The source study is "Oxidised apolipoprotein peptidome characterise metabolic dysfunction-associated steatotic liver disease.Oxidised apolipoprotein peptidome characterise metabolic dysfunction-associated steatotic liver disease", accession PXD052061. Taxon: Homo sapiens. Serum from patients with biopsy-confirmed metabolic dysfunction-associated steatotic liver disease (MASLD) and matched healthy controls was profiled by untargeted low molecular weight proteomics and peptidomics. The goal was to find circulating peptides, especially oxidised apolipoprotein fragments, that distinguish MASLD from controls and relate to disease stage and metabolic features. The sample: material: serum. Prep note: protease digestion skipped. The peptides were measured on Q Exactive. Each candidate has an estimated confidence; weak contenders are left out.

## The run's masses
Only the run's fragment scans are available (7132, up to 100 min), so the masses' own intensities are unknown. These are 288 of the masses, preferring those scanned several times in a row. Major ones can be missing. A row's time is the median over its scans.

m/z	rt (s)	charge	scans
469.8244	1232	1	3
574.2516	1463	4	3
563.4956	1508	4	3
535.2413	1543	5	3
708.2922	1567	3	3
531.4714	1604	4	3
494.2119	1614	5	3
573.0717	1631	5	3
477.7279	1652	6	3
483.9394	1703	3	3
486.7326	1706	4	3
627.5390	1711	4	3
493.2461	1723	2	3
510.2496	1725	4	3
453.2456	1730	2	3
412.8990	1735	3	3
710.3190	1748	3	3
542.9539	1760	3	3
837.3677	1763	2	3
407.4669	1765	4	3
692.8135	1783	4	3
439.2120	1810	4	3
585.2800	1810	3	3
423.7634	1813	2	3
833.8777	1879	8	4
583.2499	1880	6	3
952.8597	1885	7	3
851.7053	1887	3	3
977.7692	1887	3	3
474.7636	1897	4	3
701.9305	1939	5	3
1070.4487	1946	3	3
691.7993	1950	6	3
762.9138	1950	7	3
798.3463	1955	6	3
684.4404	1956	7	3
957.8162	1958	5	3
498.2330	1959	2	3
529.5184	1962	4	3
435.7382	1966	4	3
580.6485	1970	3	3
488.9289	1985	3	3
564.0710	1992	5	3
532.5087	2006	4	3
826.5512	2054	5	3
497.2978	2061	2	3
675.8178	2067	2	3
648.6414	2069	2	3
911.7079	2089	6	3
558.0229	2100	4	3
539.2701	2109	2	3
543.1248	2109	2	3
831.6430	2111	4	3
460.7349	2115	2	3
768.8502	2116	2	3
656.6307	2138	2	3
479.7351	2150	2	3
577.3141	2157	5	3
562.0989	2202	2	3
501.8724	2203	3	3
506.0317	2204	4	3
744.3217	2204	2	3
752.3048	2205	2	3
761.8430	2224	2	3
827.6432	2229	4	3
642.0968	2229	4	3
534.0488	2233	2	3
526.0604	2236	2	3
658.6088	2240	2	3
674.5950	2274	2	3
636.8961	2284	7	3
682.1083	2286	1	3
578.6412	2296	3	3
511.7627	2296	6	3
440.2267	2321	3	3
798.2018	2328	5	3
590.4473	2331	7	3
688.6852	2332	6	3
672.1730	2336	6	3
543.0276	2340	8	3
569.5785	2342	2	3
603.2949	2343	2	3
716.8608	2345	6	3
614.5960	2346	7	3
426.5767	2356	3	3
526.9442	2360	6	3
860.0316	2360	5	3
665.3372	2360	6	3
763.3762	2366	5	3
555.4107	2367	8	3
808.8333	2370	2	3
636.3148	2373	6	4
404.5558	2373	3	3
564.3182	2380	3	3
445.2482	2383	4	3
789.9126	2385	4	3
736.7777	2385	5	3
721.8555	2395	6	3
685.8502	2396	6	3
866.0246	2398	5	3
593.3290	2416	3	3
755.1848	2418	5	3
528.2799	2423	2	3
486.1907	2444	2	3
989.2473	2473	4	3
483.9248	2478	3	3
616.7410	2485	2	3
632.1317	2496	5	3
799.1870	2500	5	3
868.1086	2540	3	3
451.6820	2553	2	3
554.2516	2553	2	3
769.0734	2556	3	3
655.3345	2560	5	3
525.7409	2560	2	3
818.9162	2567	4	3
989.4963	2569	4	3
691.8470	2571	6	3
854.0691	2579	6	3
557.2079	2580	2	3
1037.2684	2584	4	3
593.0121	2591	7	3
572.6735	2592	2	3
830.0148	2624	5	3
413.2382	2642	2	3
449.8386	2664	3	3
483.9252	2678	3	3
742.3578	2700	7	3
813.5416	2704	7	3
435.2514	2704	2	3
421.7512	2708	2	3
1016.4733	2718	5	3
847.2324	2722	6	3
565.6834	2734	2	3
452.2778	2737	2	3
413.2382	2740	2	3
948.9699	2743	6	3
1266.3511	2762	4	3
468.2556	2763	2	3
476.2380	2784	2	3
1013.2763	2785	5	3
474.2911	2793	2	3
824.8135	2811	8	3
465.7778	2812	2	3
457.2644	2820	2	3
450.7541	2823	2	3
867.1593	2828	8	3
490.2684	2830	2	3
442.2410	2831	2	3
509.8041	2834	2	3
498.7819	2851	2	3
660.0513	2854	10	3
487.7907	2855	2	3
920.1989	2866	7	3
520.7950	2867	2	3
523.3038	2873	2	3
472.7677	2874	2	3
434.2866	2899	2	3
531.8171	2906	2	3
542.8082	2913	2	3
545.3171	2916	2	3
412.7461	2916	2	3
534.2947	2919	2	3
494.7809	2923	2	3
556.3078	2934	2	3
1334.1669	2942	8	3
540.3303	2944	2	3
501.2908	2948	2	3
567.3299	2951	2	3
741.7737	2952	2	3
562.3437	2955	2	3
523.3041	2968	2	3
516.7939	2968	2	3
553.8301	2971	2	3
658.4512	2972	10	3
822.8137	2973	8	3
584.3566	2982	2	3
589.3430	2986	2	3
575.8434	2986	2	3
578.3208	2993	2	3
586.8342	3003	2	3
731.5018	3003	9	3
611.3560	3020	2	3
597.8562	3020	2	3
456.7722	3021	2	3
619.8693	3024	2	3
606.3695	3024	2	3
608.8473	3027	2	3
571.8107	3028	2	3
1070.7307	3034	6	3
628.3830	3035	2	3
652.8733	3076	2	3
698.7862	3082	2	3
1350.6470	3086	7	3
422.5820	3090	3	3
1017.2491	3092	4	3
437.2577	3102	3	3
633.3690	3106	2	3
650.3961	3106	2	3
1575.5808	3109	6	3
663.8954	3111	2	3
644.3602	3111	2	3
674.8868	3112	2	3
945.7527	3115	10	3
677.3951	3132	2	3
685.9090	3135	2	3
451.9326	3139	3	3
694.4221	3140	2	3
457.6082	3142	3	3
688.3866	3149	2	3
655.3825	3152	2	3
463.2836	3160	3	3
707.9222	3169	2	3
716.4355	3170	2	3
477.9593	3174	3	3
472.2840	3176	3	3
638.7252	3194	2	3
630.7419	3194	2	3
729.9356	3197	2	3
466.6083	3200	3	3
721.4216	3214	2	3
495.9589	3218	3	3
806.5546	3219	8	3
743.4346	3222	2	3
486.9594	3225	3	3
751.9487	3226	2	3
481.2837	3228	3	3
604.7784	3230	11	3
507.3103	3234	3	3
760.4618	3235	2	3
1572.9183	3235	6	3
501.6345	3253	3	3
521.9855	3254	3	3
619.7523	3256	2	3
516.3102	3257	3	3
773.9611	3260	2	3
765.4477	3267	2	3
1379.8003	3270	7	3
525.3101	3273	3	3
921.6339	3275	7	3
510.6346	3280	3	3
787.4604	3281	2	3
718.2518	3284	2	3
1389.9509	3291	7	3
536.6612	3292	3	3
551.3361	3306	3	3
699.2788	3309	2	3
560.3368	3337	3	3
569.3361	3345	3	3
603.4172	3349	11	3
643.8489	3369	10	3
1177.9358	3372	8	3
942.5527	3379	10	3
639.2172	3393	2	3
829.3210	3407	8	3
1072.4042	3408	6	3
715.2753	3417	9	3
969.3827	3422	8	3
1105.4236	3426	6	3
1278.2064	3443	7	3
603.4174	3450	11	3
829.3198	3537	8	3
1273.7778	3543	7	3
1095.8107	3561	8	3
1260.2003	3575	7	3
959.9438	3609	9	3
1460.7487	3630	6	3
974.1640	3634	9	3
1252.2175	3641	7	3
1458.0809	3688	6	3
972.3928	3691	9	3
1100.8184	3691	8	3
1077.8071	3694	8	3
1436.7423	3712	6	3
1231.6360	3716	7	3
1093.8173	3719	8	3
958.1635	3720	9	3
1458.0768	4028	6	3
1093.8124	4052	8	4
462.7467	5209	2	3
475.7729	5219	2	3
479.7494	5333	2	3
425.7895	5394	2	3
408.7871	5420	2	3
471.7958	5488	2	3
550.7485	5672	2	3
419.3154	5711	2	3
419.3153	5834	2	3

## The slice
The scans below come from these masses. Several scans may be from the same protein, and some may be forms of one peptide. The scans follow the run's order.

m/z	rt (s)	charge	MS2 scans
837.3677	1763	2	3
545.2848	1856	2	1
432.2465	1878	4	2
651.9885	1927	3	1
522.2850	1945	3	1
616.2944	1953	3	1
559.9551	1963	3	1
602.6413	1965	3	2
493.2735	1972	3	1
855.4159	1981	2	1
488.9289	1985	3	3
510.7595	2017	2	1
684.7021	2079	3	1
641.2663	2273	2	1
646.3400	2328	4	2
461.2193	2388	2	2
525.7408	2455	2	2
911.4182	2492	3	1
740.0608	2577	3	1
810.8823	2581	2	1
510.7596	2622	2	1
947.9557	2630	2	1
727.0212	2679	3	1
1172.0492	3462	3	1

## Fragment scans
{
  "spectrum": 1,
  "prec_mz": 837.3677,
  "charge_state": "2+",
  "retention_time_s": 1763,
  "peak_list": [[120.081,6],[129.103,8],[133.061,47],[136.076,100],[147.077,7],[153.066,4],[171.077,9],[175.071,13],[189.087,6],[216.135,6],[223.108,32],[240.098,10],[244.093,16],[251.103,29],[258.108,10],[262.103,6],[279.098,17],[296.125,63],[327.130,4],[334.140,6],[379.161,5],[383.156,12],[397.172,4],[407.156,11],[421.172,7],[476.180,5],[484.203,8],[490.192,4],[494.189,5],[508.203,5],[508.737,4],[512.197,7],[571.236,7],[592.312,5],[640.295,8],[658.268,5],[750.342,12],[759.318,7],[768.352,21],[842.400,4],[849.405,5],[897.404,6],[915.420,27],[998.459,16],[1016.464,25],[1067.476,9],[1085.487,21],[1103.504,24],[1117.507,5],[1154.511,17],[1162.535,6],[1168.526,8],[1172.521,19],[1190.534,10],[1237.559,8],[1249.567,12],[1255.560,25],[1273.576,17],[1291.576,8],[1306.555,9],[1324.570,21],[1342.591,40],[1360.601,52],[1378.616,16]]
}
Ranking:
1) SSSYSKQFTSSTSYN: firm
Source protein: Fibrinogen alpha chain (FGA, P02671)
Ion assignments: 120.081 imm(F), 133.061 y1, 136.076 imm(Y), 147.077 a2, 171.077 internal-TS-H2O, 175.071 b2, 189.087 internal-TS, 216.135 internal-SK, 223.108 internal-SY-CO, 244.093 b3-H2O, 251.103 internal-SY, 262.103 b3, 279.098 y2-NH3, 296.125 y2, 383.156 y3, 407.156 b4-H2O, 484.203 y4, 494.189 b5-H2O, 508.737 b9++, 512.197 b5, 571.236 y5, 640.295 b6, 658.268 y6, 750.342 y13++, 759.318 y7, 768.352 b7, 897.404 b8-H2O, 915.420 b8, 998.459 b9-H2O, 1016.464 b9, 1085.487 b10-H2O, 1103.504 b10, 1162.535 y10, 1172.521 b11-H2O, 1190.534 b11, 1249.567 y11, 1273.576 b12-H2O, 1291.576 b12, 1360.601 b13-H2O, 1378.616 b13

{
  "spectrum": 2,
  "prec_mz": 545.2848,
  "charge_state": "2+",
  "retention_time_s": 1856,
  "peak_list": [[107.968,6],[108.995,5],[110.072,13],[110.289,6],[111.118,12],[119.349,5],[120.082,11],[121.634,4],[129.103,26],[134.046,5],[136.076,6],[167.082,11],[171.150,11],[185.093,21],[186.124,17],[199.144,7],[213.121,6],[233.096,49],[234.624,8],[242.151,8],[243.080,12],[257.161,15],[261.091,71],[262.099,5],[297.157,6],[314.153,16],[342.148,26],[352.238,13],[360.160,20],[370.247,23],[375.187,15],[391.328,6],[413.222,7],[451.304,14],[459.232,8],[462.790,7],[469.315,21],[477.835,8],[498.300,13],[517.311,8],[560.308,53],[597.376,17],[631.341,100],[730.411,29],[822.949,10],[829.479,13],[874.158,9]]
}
Ranking:
1) EMVVAGKLQD: firm
Source protein: Inter-alpha-trypsin inhibitor heavy chain H4 (ITIH4, Q14624)
Ion assignments: 134.046 y1, 171.150 internal-VV-CO, 186.124 internal-GK, 199.144 internal-VV, 233.096 a2, 242.151 internal-LQ, 243.080 b2-H2O, 257.161 internal-AGK, 261.091 b2, 342.148 b3-H2O, 360.160 b3, 370.247 internal-KLQ, 375.187 y3, 459.232 b4, 560.308 y5, 631.341 y6, 730.411 y7, 829.479 y8

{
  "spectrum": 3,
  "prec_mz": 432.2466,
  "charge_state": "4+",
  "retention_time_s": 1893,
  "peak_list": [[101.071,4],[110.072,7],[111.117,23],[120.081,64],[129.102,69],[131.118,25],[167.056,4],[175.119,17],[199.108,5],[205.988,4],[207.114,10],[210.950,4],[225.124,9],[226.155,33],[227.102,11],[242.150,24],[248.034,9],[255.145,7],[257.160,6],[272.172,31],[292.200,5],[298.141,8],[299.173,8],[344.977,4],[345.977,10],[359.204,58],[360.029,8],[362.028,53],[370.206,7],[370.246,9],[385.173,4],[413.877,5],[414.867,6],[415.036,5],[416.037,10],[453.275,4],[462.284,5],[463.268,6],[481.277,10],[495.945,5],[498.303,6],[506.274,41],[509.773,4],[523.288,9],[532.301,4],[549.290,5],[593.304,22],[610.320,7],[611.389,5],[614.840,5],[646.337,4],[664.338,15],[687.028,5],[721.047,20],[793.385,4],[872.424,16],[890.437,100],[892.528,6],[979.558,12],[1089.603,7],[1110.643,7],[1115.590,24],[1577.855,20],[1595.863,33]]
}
Ranking:
1) LQGAKIPKPEASFSPR: firm
Source protein: Inter-alpha-trypsin inhibitor heavy chain H4 (ITIH4, Q14624)
Ion assignments: 101.071 imm(Q), 120.081 imm(F), 175.119 y1, 199.108 internal-PE-CO, 225.124 b2-NH3, 226.155 internal-PK, 227.102 internal-PE, 242.150 b2, 255.145 y2-NH3, 257.160 internal-GAK, 272.172 y2, 298.141 internal-PEA, 299.173 b3, 359.204 y3, 370.206 b4, 370.246 internal-GAKI, 385.173 internal-PEAS, 481.277 b5-NH3, 498.303 b5, 506.274 y4, 509.773 y9++, 523.288 internal-PKPEA, 549.290 y10-H2O++, 593.304 y5, 610.320 internal-PKPEAS, 611.389 b6, 614.840 y11++, 646.337 y6-H2O, 664.338 y6, 793.385 y7, 872.424 y8-H2O, 890.437 y8, 1115.590 y10, 1595.863 y15-NH3

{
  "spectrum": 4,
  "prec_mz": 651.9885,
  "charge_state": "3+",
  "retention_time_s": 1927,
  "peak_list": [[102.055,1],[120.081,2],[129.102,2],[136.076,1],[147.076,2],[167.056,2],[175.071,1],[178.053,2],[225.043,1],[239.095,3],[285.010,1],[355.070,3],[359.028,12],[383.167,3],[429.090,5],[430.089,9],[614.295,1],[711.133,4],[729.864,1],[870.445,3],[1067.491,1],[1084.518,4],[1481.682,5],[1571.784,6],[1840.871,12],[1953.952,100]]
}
Ranking:
1) [-17.0265]-QRDPVGRYEPAGGDANRL: tentative
Source protein: Latent-transforming growth factor beta-binding protein 2 (LTBP2, Q14767), if the peptide is right
Ion assignments: 102.055 imm(E), 136.076 imm(Y), 383.167 b3, 870.445 y9, 1067.491 b9-NH3, 1084.518 b9, 1481.682 b14, 1571.784 y15, 1953.952 precursor

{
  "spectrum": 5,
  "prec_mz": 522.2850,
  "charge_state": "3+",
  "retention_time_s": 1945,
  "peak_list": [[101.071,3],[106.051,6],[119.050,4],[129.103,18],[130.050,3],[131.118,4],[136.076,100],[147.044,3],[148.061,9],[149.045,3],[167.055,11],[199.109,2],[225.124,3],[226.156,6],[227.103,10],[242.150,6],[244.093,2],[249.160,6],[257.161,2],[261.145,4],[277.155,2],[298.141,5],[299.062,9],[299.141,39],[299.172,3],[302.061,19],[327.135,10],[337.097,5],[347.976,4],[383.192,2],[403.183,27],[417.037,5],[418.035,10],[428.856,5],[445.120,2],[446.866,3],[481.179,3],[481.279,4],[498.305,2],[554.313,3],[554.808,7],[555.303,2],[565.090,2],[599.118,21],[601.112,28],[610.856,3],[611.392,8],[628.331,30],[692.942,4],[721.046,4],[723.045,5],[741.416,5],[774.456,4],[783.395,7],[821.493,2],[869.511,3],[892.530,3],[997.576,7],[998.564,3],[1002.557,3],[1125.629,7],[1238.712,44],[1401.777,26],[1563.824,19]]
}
Ranking:
1) YYLQGAKIPKPEAS: firm
Source protein: Inter-alpha-trypsin inhibitor heavy chain H4 (ITIH4, Q14624)
Ion assignments: 101.071 imm(Q), 106.051 y1, 136.076 imm(Y), 199.109 internal-PE-CO, 226.156 internal-PK, 227.103 internal-PE, 242.150 internal-LQ, 249.160 internal-YL-CO, 257.161 internal-GAK, 277.155 internal-YL, 298.141 internal-PEA, 299.141 a2, 299.172 internal-LQG, 327.135 b2, 403.183 y4, 554.313 y11-H2O++, 554.808 y11-NH3++, 610.856 y12-H2O++, 628.331 y6, 741.416 y7, 869.511 y8, 997.576 y10, 1125.629 y11, 1238.712 y12, 1401.777 y13

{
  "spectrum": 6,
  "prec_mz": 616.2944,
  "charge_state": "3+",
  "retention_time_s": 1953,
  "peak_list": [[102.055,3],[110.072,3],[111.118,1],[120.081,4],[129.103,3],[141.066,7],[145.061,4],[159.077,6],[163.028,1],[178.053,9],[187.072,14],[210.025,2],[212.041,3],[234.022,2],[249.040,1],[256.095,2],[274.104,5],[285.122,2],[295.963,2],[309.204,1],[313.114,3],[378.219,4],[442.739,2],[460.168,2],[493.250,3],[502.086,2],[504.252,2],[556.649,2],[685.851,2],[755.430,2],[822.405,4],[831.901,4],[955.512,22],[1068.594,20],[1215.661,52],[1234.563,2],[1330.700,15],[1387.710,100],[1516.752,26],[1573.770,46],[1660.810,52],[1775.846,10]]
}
Ranking:
1) ADSGEGDFLAEGGGVRGPR: firm
Source protein: Fibrinogen alpha chain (FGA, P02671)
Ion assignments: 102.055 imm(E), 120.081 imm(F), 145.061 internal-SG, 159.077 a2, 187.072 b2, 256.095 b3-H2O, 274.104 b3, 313.114 b4-H2O, 378.219 y8++, 442.739 y9++, 460.168 b5, 685.851 y14-NH3++, 755.430 y8, 955.512 y10, 1068.594 y11, 1215.661 y12, 1330.700 y13, 1387.710 y14, 1516.752 y15, 1573.770 y16, 1660.810 y17, 1775.846 y18

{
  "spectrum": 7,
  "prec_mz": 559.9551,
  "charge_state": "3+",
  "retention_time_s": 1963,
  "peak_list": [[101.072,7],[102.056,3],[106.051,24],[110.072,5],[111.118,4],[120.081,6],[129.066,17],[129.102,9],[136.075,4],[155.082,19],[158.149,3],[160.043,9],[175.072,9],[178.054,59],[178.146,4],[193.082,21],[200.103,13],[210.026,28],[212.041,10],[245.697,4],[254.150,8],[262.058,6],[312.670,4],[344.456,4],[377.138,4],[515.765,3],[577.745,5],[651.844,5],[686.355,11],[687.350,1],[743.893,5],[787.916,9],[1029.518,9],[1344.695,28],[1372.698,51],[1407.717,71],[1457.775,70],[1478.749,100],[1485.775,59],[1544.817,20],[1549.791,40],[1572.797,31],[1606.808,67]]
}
Ranking:
1) AGAAGSRMNFRPGVLSS: good
Source protein: Inter-alpha-trypsin inhibitor heavy chain H4 (ITIH4, Q14624)
Ion assignments: 101.072 a2, 106.051 y1, 120.081 imm(F), 129.066 b2, 155.082 internal-PG, 175.072 y2-H2O, 193.082 y2, 200.103 b3, 254.150 internal-PGV, 1344.695 a14, 1372.698 b14, 1407.717 y13, 1457.775 a15, 1478.749 y14, 1485.775 b15, 1544.817 a16, 1549.791 y15, 1572.797 b16, 1606.808 y16

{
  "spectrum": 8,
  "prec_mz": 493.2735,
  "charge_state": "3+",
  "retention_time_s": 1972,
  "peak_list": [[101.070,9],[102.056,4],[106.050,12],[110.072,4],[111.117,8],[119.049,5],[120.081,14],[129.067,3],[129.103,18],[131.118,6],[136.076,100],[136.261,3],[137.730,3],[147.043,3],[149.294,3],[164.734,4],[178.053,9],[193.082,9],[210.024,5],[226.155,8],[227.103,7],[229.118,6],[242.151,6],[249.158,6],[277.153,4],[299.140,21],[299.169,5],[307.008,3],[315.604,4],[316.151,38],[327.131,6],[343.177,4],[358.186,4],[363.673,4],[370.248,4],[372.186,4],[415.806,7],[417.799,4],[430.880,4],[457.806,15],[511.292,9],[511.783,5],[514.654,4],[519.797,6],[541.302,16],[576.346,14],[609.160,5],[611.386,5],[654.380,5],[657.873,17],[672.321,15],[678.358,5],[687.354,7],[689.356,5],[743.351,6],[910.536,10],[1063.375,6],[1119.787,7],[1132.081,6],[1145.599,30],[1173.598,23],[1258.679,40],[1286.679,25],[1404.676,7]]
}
Relative to scan 5, the neutral mass is about 87.03 Da lighter. Recurring here: that scan's b2. Moved by the same mass: scan 5's y4 to 316.151 (y3 here), y6 to 541.302 (y5 here), y7 to 654.380 (y6 here), y10 to 910.536 (y9 here).
Ranking:
1) YYLQGAKIPKPEA: firm
Source protein: Inter-alpha-trypsin inhibitor heavy chain H4 (ITIH4, Q14624)
Ion assignments: 101.070 imm(Q), 102.056 imm(E), 136.076 imm(Y), 299.140 a2, 299.169 internal-LQG, 316.151 y3, 327.131 b2, 511.292 y10-NH3++, 519.797 y10++, 541.302 y5, 576.346 y11++, 654.380 y6, 657.873 y12++, 910.536 y9

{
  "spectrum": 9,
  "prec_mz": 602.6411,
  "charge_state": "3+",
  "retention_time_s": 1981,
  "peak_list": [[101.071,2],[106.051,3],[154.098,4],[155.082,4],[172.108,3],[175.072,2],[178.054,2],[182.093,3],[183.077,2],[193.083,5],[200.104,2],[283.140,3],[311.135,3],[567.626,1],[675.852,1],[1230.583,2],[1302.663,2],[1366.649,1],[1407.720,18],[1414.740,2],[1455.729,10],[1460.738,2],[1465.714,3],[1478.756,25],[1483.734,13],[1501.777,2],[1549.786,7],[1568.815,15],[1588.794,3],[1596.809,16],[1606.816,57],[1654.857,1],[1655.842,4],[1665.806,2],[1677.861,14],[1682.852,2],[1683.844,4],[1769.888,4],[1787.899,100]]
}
Relative to scan 7, the neutral mass is about 128.06 Da heavier. The peaks in common include that scan's y1, y2, y13, y14, y15 and y16.
Ranking:
1) QAGAAGSRMNFRPGVLSS: good
Source protein: Inter-alpha-trypsin inhibitor heavy chain H4 (ITIH4, Q14624)
Ion assignments: 101.071 a1, 106.051 y1, 155.082 internal-PG, 172.108 a2, 175.072 y2-H2O, 182.093 b2-H2O, 183.077 b2-NH3, 193.083 y2, 200.104 b2, 311.135 b4-NH3, 675.852 y12++, 1230.583 b12-NH3, 1407.720 y13, 1460.738 y14-H2O, 1478.756 y14, 1483.734 b15-NH3, 1549.786 y15, 1588.794 y16-H2O, 1596.809 b16-NH3, 1606.816 y16, 1677.861 y17, 1682.852 b17-H2O, 1683.844 b17-NH3

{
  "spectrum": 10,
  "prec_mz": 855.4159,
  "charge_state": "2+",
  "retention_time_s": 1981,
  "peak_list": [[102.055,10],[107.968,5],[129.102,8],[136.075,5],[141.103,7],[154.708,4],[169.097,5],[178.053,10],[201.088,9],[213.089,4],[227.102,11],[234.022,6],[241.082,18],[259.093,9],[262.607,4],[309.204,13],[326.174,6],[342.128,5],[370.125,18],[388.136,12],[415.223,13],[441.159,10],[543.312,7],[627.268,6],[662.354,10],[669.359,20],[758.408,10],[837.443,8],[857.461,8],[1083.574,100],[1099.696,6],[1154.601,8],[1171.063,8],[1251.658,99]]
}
Ranking:
1) EEEAPAPEVGASKPEGI: firm
Source protein: Vitronectin (VTN, P04004)
Ion assignments: 102.055 a1, 141.103 internal-AP-CO, 169.097 internal-AP, 201.088 internal-EA, 227.102 internal-PE, 241.082 b2-H2O, 259.093 b2, 326.174 internal-PEV, 370.125 b3-H2O, 388.136 b3, 415.223 y4, 441.159 b4-H2O, 543.312 y5, 627.268 b6, 758.408 y8, 857.461 y9, 1083.574 y11, 1154.601 y12, 1251.658 y13

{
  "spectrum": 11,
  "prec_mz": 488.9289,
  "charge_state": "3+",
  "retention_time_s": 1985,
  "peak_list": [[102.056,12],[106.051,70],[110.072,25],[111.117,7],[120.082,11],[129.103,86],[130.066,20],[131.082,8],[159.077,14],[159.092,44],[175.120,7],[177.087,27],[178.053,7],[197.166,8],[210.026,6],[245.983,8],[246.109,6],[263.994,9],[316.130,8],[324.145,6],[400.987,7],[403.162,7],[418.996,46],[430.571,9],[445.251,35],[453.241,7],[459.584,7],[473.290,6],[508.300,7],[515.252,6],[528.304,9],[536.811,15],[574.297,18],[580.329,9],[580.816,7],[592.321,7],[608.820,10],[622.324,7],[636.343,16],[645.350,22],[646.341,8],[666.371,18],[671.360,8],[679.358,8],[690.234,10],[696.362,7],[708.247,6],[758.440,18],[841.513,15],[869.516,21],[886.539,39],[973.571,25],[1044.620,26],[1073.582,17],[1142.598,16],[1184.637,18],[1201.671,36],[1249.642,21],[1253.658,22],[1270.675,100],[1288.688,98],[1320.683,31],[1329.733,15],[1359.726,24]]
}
Ranking:
1) KITHRIHWESAS: good
Source protein: Complement C3 (C3, P01024)
Ion assignments: 102.056 imm(E), 106.051 y1, 110.072 imm(H), 159.077 y2-H2O, 159.092 imm(W), 177.087 y2, 246.109 y3-H2O, 316.130 internal-WE, 324.145 internal-HW, 403.162 internal-WES, 508.300 internal-ITHR, 528.304 b8-NH3++, 536.811 b8++, 592.321 b9-H2O++, 636.343 b10-NH3++, 671.360 b11-H2O++, 869.516 b7-NH3, 886.539 b7, 1184.637 b9-NH3, 1201.671 b9, 1270.675 b10-H2O, 1288.688 b10, 1359.726 b11

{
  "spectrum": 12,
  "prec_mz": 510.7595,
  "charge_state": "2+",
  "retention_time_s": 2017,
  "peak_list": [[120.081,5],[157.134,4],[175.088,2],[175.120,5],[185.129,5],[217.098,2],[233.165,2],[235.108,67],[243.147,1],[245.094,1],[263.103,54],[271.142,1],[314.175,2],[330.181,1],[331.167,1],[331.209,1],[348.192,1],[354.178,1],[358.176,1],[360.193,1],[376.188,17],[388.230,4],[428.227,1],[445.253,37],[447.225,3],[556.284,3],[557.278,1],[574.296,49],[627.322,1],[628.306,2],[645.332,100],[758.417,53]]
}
Ranking:
1) DFLAEGGGVR: firm
Source protein: Fibrinogen alpha chain (FGA, P02671)
Ion assignments: 120.081 imm(F), 157.134 internal-LA-CO, 175.120 y1, 185.129 internal-LA, 235.108 a2, 245.094 b2-H2O, 263.103 b2, 271.142 internal-GGGV, 331.209 y3, 348.192 a3, 358.176 b3-H2O, 376.188 b3, 388.230 y4, 428.227 y5-NH3, 445.253 y5, 447.225 b4, 556.284 y6-H2O, 574.296 y6, 627.322 y7-H2O, 628.306 y7-NH3, 645.332 y7, 758.417 y8

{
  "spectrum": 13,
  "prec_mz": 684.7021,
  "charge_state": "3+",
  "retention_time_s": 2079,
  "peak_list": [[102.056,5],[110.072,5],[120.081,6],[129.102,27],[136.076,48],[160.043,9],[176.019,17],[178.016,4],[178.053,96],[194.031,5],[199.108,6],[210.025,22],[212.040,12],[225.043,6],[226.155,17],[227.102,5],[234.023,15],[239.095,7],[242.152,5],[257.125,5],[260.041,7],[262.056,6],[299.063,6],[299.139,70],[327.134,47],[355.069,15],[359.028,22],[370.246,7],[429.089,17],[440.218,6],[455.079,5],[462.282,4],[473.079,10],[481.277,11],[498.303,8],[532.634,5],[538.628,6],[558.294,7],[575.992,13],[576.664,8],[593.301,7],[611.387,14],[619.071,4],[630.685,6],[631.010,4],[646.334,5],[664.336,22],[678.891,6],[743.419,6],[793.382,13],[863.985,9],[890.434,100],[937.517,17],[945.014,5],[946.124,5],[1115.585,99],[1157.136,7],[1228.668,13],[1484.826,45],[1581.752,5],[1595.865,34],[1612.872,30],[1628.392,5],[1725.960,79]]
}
Compared with scan 3, the neutral mass is about 326.13 Da heavier. Recurring here: that scan's y5, y6, y7, y8 and y10. Shifted by that mass: scan 3's b6 to 937.517 (b8 here).
Ranking:
1) YYLQGAKIPKPEASFSPR: firm
Source protein: Inter-alpha-trypsin inhibitor heavy chain H4 (ITIH4, Q14624)
Ion assignments: 102.056 imm(E), 120.081 imm(F), 136.076 imm(Y), 199.108 internal-PE-CO, 226.155 internal-PK, 227.102 internal-PE, 242.152 internal-LQ, 257.125 internal-QGA, 299.139 a2, 327.134 b2, 370.246 internal-GAKI, 440.218 b3, 558.294 y10++, 575.992 y16+++, 593.301 y5, 646.334 y6-H2O, 664.336 y6, 678.891 y12++, 793.382 y7, 890.434 y8, 937.517 b8, 945.014 y17++, 1115.585 y10, 1228.668 y11, 1484.826 y14, 1595.865 y15-NH3, 1612.872 y15, 1725.960 y16

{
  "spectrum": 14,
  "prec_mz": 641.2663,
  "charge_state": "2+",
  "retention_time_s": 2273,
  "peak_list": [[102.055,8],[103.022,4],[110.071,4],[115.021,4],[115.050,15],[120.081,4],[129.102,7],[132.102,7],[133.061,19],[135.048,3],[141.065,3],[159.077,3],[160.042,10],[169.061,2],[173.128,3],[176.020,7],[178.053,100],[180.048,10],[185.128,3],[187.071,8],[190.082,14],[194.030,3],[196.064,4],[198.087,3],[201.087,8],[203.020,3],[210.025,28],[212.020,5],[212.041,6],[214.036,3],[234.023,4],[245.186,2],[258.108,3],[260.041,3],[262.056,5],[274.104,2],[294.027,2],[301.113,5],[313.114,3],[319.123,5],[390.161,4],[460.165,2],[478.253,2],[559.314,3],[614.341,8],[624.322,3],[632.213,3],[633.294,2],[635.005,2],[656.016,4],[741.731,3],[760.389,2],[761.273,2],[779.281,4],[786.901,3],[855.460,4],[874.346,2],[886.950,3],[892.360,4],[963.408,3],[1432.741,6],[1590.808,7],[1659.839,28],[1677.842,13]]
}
Compared with scan 6, this peptide measures about 565.34 Da lighter. The peaks in common include scan 6's b2, b3 and b5. Moved by the same mass: that scan's y8 to 190.082 (y3 here), y10 to 390.161 (y5 here).
Ranking:
1) ADSGEGDFLAEGGG: firm
Source protein: Fibrinogen alpha chain (FGA, P02671)
Ion assignments: 102.055 imm(E), 115.050 y2-H2O, 120.081 imm(F), 133.061 y2, 159.077 a2, 169.061 b2-H2O, 187.071 b2, 190.082 y3, 274.104 b3, 301.113 y4-H2O, 313.114 b4-H2O, 319.123 y4, 390.161 y5, 460.165 b5, 632.213 b7, 761.273 b8-H2O, 779.281 b8, 874.346 b9-H2O, 892.360 b9, 963.408 b10

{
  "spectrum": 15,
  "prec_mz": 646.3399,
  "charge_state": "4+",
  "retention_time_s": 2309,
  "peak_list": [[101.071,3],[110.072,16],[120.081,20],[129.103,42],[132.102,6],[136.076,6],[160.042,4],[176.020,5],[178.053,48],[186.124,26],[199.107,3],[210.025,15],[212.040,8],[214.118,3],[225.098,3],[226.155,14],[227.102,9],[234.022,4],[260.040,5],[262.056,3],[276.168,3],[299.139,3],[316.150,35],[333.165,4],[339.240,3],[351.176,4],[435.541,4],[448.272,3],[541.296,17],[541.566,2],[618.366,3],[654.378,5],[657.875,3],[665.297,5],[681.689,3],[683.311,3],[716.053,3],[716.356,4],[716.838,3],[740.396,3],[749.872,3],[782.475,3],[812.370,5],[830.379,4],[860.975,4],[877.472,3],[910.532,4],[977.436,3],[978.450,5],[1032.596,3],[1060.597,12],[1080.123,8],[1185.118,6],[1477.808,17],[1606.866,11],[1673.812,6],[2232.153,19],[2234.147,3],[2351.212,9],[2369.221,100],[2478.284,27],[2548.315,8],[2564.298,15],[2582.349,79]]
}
Compared with scan 8, the neutral mass is about 1104.53 Da heavier. Recurring here: that scan's y3, y5, y6, y9 and y12++.
Ranking:
1) NVHSGSTFFKYYLQGAKIPKPEA: firm
Source protein: Inter-alpha-trypsin inhibitor heavy chain H4 (ITIH4, Q14624)
Ion assignments: 101.071 imm(Q), 110.072 imm(H), 120.081 imm(F), 136.076 imm(Y), 186.124 a2, 199.107 internal-PE-CO, 214.118 b2, 225.098 internal-HS, 226.155 internal-PK, 227.102 internal-PE, 276.168 internal-FK, 316.150 y3, 333.165 b3-H2O, 339.240 internal-KIP, 351.176 b3, 541.296 y5, 654.378 y6, 657.875 y12++, 665.297 b7-H2O, 683.311 b7, 782.475 y7, 812.370 b8-H2O, 830.379 b8, 910.532 y9, 977.436 b9, 1185.118 y21++, 1477.808 y13, 2232.153 y20, 2351.212 y21-H2O, 2369.221 y21, 2582.349 precursor

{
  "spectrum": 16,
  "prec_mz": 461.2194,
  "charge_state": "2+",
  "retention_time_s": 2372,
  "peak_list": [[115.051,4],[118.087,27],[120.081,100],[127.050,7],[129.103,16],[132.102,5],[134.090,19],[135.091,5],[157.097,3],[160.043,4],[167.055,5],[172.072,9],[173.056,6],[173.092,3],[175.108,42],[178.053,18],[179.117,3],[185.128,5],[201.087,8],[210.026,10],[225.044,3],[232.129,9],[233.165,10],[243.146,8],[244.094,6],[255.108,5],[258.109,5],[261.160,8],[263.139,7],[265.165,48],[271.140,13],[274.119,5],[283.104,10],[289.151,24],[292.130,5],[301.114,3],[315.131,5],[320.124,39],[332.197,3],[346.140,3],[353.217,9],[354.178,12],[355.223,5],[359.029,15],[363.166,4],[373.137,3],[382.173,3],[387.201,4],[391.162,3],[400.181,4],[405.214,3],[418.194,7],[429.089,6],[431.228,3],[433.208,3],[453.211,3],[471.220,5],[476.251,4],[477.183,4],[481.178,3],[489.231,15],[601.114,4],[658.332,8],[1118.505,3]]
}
Ranking:
1) GDFLAEGGGV: firm
Source protein: Fibrinogen alpha chain (FGA, P02671)
Ion assignments: 115.051 internal-GG, 118.087 y1, 120.081 imm(F), 157.097 y2-H2O, 172.072 internal-GGG, 173.056 b2, 173.092 internal-AE-CO, 175.108 y2, 185.128 internal-LA, 201.087 internal-AE, 232.129 y3, 233.165 internal-FL-CO, 244.094 internal-EGG, 258.109 internal-AEG, 261.160 internal-FL, 271.140 y4-H2O, 289.151 y4, 292.130 a3, 301.114 internal-EGGG, 315.131 internal-AEGG, 320.124 b3, 332.197 internal-FLA, 400.181 y5-H2O, 405.214 a4, 418.194 y5, 433.208 b4, 471.220 y6-H2O, 489.231 y6

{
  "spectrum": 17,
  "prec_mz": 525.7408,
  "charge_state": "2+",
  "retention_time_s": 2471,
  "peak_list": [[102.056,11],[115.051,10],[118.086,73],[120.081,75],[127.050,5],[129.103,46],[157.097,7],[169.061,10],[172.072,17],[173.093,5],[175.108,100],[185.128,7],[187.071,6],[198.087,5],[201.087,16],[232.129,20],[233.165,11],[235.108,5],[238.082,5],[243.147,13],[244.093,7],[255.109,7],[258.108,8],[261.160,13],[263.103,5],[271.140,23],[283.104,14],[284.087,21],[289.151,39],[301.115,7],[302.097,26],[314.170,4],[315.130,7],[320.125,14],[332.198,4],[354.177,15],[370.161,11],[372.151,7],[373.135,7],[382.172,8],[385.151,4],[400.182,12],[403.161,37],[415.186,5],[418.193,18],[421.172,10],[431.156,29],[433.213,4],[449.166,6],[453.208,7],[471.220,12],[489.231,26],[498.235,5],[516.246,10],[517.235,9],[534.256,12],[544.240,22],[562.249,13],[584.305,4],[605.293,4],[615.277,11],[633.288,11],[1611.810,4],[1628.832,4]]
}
Relative to scan 16, this peptide measures about 129.04 Da heavier. Recurring here: that scan's y1, y2, y3, y4, y5 and y6. Shifted by that mass: scan 16's b2 to 302.097 (b3 here), b3 to 449.166 (b4 here), b4 to 562.249 (b5 here).
Ranking:
1) EGDFLAEGGGV: firm
Source protein: Fibrinogen alpha chain (FGA, P02671)
Ion assignments: 102.056 a1, 115.051 internal-GG, 118.086 y1, 120.081 imm(F), 157.097 y2-H2O, 169.061 b2-H2O, 172.072 internal-GGG, 173.093 internal-AE-CO, 175.108 y2, 185.128 internal-LA, 187.071 b2, 201.087 internal-AE, 232.129 y3, 233.165 internal-FL-CO, 235.108 internal-DF-CO, 244.093 internal-EGG, 258.108 internal-AEG, 261.160 internal-FL, 263.103 internal-DF, 271.140 y4-H2O, 284.087 b3-H2O, 289.151 y4, 301.115 internal-EGGG, 302.097 b3, 314.170 internal-LAE, 315.130 internal-AEGG, 320.125 internal-GDF, 332.198 internal-FLA, 400.182 y5-H2O, 418.193 y5, 421.172 a4, 431.156 b4-H2O, 449.166 b4, 471.220 y6-H2O, 489.231 y6, 534.256 a5, 544.240 b5-H2O, 562.249 b5, 584.305 y7-H2O, 605.293 a6, 615.277 b6-H2O, 633.288 b6

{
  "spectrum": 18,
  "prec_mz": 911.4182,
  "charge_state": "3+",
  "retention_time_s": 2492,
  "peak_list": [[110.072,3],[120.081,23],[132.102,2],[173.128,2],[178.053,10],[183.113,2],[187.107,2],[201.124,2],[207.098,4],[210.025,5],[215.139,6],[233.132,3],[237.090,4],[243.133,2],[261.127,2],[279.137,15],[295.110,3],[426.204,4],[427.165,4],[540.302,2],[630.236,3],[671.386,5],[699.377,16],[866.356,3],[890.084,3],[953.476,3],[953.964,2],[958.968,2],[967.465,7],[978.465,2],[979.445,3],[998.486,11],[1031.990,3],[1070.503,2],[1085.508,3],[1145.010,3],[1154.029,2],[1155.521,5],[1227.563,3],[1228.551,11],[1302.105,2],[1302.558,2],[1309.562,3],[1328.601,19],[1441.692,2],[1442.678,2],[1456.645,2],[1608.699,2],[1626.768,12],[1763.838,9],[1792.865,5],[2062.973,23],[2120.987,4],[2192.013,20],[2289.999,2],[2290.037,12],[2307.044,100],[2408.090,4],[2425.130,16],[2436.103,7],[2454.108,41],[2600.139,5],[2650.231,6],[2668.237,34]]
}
Ranking:
1) SLDRNLPSDSQDLGQHGLEEDFM[+15.9949]L: firm
Source protein: Serglycin (SRGN, P10124)
Ion assignments: 110.072 imm(H), 120.081 imm(F), 132.102 y1, 173.128 a2, 183.113 b2-H2O, 201.124 b2, 215.139 y2-CH4SO, 243.133 internal-LE, 261.127 y2-H2O, 279.137 y2, 295.110 internal-FM[+15.9949], 426.204 y3, 630.236 internal-PSDSQD, 671.386 a6, 699.377 b6, 890.084 precursor-CH4SO+++, 958.968 b18-NH3++, 967.465 b18++, 998.486 b9, 1031.990 b19++, 1085.508 b10, 1145.010 b21-H2O++, 1154.029 b21++, 1227.563 b22++, 1328.601 b12, 1441.692 b13, 1626.768 b15, 1763.838 b16, 2062.973 b19, 2192.013 b20, 2290.037 b21-NH3, 2307.044 b21, 2436.103 b22-H2O, 2454.108 b22

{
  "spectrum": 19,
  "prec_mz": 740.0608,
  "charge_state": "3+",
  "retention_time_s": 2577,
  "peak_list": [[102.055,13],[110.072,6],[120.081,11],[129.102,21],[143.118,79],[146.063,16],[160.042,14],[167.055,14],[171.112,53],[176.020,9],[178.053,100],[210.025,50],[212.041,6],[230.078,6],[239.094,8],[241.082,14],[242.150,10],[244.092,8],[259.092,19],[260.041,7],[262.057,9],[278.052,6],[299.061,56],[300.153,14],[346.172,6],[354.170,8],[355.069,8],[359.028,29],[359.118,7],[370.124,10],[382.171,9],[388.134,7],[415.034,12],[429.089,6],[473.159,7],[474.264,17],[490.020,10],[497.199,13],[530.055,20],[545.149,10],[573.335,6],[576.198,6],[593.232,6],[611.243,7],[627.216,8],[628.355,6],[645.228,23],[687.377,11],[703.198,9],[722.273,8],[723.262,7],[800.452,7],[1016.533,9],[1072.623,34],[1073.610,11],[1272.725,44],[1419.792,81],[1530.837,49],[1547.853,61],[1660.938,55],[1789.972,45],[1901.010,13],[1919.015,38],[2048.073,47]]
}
Ranking:
1) GLEEELQFSLGSKINVKVGGN: firm
Source protein: Complement C4-A (C4A, P0C0L4) (or a close relative)
Ion assignments: 102.055 imm(E), 120.081 imm(F), 143.118 a2, 171.112 b2, 230.078 y3-NH3, 241.082 internal-EE-H2O, 242.150 internal-LQ, 259.092 internal-EE, 300.153 b3, 346.172 y4, 370.124 internal-EEE-H2O, 388.134 internal-EEE, 474.264 y5, 573.335 y6, 628.355 y13-NH3++, 687.377 y7, 800.452 y8, 1272.725 y13, 1419.792 y14, 1530.837 y15-NH3, 1547.853 y15, 1660.938 y16, 1789.972 y17, 1901.010 y18-H2O, 1919.015 y18, 2048.073 y19

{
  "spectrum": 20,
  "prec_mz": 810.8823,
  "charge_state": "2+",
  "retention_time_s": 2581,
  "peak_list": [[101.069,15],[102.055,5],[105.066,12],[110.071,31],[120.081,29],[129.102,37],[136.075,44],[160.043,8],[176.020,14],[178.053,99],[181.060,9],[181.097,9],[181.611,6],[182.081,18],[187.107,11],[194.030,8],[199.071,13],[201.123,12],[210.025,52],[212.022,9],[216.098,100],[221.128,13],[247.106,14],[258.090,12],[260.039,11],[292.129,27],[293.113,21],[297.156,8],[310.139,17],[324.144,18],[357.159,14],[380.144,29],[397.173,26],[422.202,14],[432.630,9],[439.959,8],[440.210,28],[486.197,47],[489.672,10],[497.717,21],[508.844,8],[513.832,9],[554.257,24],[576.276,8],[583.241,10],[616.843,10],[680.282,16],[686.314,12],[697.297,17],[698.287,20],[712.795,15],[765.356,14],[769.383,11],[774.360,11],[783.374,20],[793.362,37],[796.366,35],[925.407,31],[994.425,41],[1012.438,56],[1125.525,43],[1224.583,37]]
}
Ranking:
1) [-17.0265]-QAKEPC[+57.0215]VESLVSQY: firm
Source protein: Apolipoprotein A-II (APOA2, P02652)
Ion assignments: 101.069 imm(Q), 102.055 imm(E), 136.075 imm(Y), 182.081 y1, 292.129 y2-H2O, 293.113 y2-NH3, 310.139 y2, 357.159 internal-PC[+57.0215]V, 380.144 y3-NH3, 397.173 y3, 422.202 b4-H2O, 440.210 b4, 497.717 b9-H2O++, 554.257 b10-H2O++, 686.314 internal-PC[+57.0215]VESL, 697.297 b6, 796.366 b7, 925.407 b8, 994.425 b9-H2O, 1012.438 b9, 1125.525 b10, 1224.583 b11

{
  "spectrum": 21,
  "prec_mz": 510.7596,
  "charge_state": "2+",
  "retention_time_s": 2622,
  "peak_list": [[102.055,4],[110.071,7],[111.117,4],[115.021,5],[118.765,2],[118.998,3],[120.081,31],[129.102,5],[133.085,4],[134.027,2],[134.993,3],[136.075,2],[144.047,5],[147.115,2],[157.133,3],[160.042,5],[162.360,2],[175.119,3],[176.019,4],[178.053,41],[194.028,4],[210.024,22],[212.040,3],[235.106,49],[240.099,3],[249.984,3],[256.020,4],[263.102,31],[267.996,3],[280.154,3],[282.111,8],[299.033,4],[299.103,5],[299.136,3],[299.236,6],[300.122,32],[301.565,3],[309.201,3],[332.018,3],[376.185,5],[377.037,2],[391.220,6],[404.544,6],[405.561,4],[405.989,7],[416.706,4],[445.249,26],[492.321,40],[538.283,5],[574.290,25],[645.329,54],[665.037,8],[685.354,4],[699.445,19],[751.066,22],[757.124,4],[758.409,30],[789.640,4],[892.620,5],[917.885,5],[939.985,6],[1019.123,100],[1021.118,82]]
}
The same precursor as scan 12, but 10 min later. Shared peaks include scan 12's b2, b3, y1, y5, y6, y7 and y8.
Ranking:
1) DFLAEGGGVR: good
Source protein: Fibrinogen alpha chain (FGA, P02671)
Ion assignments: 102.055 imm(E), 120.081 imm(F), 175.119 y1, 235.106 a2, 263.102 b2, 376.185 b3, 445.249 y5, 574.290 y6, 645.329 y7, 758.409 y8

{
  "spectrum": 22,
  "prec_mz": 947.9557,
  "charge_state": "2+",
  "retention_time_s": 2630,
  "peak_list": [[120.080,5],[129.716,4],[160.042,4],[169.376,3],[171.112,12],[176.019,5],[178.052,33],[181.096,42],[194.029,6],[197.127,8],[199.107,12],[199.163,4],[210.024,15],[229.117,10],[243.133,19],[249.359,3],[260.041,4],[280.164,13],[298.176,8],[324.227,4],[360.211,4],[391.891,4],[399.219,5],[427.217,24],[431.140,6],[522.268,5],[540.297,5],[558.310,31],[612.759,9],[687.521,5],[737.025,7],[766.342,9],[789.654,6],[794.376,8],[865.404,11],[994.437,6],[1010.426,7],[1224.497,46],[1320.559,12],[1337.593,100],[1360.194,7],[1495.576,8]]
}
Ranking:
1) VPPNNSNAAEDDLPTVEL: good
Source protein: Coagulation factor XIII A chain (F13A1, P00488)
Ion assignments: 171.112 internal-PT-CO, 181.096 internal-PT-H2O, 197.127 b2, 199.107 internal-PT, 229.117 internal-DL, 243.133 y2-H2O, 280.164 internal-PTV-H2O, 298.176 internal-PTV, 360.211 y3, 427.217 internal-DLPT, 431.140 internal-AEDD, 522.268 b5, 540.297 y5-H2O, 558.310 y5, 794.376 b8, 865.404 b9, 994.437 b10, 1224.497 b12, 1320.559 b13-NH3, 1337.593 b13

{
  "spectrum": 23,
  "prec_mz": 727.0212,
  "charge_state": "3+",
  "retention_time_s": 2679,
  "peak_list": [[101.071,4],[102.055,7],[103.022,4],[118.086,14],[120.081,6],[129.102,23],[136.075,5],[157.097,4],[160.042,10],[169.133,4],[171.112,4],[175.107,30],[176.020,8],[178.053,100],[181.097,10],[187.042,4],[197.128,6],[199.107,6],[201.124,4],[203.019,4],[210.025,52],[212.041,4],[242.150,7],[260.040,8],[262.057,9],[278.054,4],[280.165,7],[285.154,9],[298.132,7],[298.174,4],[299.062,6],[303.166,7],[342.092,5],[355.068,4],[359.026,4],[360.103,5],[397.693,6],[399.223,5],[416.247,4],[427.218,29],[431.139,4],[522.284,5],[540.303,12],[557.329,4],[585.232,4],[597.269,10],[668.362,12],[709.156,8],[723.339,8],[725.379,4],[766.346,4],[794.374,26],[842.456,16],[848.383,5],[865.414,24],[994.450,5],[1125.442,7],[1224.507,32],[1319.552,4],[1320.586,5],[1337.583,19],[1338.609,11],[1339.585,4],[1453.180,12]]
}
Against scan 22, this peptide measures about 284.14 Da heavier. The peaks in common include scan 22's b2, b8, b9, b10, b12 and b13. Shifted by that mass: that scan's y5 to 842.456 (y8 here).
Ranking:
1) VPPNNSNAAEDDLPTVELQGV: firm
Source protein: Coagulation factor XIII A chain (F13A1, P00488)
Ion assignments: 101.071 imm(Q), 102.055 imm(E), 118.086 y1, 157.097 y2-H2O, 169.133 a2, 175.107 y2, 197.128 b2, 280.165 internal-PTV-H2O, 285.154 y3-H2O, 298.174 internal-PTV, 303.166 y3, 342.092 internal-EDD-H2O, 360.103 internal-EDD, 399.223 y4-NH3, 416.247 y4, 427.218 internal-DLPT, 431.139 internal-AEDD, 540.303 internal-PTVEL, 668.362 internal-PTVELQ, 723.339 b7, 794.374 b8, 842.456 y8, 848.383 b9-NH3, 865.414 b9, 994.450 b10, 1224.507 b12, 1320.586 b13-NH3, 1337.583 b13

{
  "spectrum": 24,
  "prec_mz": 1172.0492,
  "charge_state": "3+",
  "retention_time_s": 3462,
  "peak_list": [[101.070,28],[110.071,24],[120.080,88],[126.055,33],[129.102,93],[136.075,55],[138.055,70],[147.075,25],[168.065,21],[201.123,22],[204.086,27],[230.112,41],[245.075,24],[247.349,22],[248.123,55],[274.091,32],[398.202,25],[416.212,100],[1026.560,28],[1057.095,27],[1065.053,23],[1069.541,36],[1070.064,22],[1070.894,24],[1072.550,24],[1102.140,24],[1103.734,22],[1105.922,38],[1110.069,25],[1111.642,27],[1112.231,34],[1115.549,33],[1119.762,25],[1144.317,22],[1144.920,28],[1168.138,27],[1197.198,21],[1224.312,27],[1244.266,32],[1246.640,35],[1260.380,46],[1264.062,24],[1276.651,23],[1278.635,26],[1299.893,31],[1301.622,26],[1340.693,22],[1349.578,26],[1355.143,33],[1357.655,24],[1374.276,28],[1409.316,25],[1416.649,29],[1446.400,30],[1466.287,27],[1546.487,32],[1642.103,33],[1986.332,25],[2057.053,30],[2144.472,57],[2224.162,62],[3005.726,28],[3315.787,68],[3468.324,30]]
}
Ranking: no peptide assigned

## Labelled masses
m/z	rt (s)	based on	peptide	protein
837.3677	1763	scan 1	SSSYSKQFTSSTSYN	FGA
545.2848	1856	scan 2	EMVVAGKLQD	ITIH4
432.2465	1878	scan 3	LQGAKIPKPEASFSPR	ITIH4
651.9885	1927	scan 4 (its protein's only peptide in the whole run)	[-17.0265]-QRDPVGRYEPAGGDANRL (uncertain)	LTBP2, if the peptide is right (rests on one peptide)
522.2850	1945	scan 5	YYLQGAKIPKPEAS	ITIH4
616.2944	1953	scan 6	ADSGEGDFLAEGGGVRGPR	FGA
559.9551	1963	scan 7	AGAAGSRMNFRPGVLSS	ITIH4
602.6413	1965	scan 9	QAGAAGSRMNFRPGVLSS	ITIH4
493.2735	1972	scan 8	YYLQGAKIPKPEA	ITIH4
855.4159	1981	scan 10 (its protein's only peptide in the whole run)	EEEAPAPEVGASKPEGI	VTN (rests on one peptide)
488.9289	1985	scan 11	KITHRIHWESAS	C3
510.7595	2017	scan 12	DFLAEGGGVR	FGA
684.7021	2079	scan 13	YYLQGAKIPKPEASFSPR	ITIH4
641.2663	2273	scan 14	ADSGEGDFLAEGGG	FGA
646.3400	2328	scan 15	NVHSGSTFFKYYLQGAKIPKPEA	ITIH4
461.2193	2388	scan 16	GDFLAEGGGV	FGA
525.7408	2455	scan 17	EGDFLAEGGGV	FGA
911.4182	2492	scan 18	SLDRNLPSDSQDLGQHGLEEDFM[+15.9949]L	SRGN
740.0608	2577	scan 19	GLEEELQFSLGSKINVKVGGN	C4A (or a close relative)
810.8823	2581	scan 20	[-17.0265]-QAKEPC[+57.0215]VESLVSQY	APOA2
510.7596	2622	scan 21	DFLAEGGGVR	FGA
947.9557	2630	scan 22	VPPNNSNAAEDDLPTVEL	F13A1
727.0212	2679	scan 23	VPPNNSNAAEDDLPTVELQGV	F13A1
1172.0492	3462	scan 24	unlabelled	-

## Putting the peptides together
- Scans 1, 6, 12, 14, 16, 17 and 21: 6 peptides of Fibrinogen alpha chain (FGA, P02671). These scans cover residues 20-38 and 576-590 of its 866 residues.
- Scans 2, 3, 5, 7, 8, 9, 13 and 15: 8 peptides of Inter-alpha-trypsin inhibitor heavy chain H4 (ITIH4, Q14624). These scans cover residues 490-499, 617-644 and 650-667 of its 930 residues.
- Scans 22 and 23: 2 peptides of Coagulation factor XIII A chain (F13A1, P00488). These scans cover residues 15-35 of its 732 residues.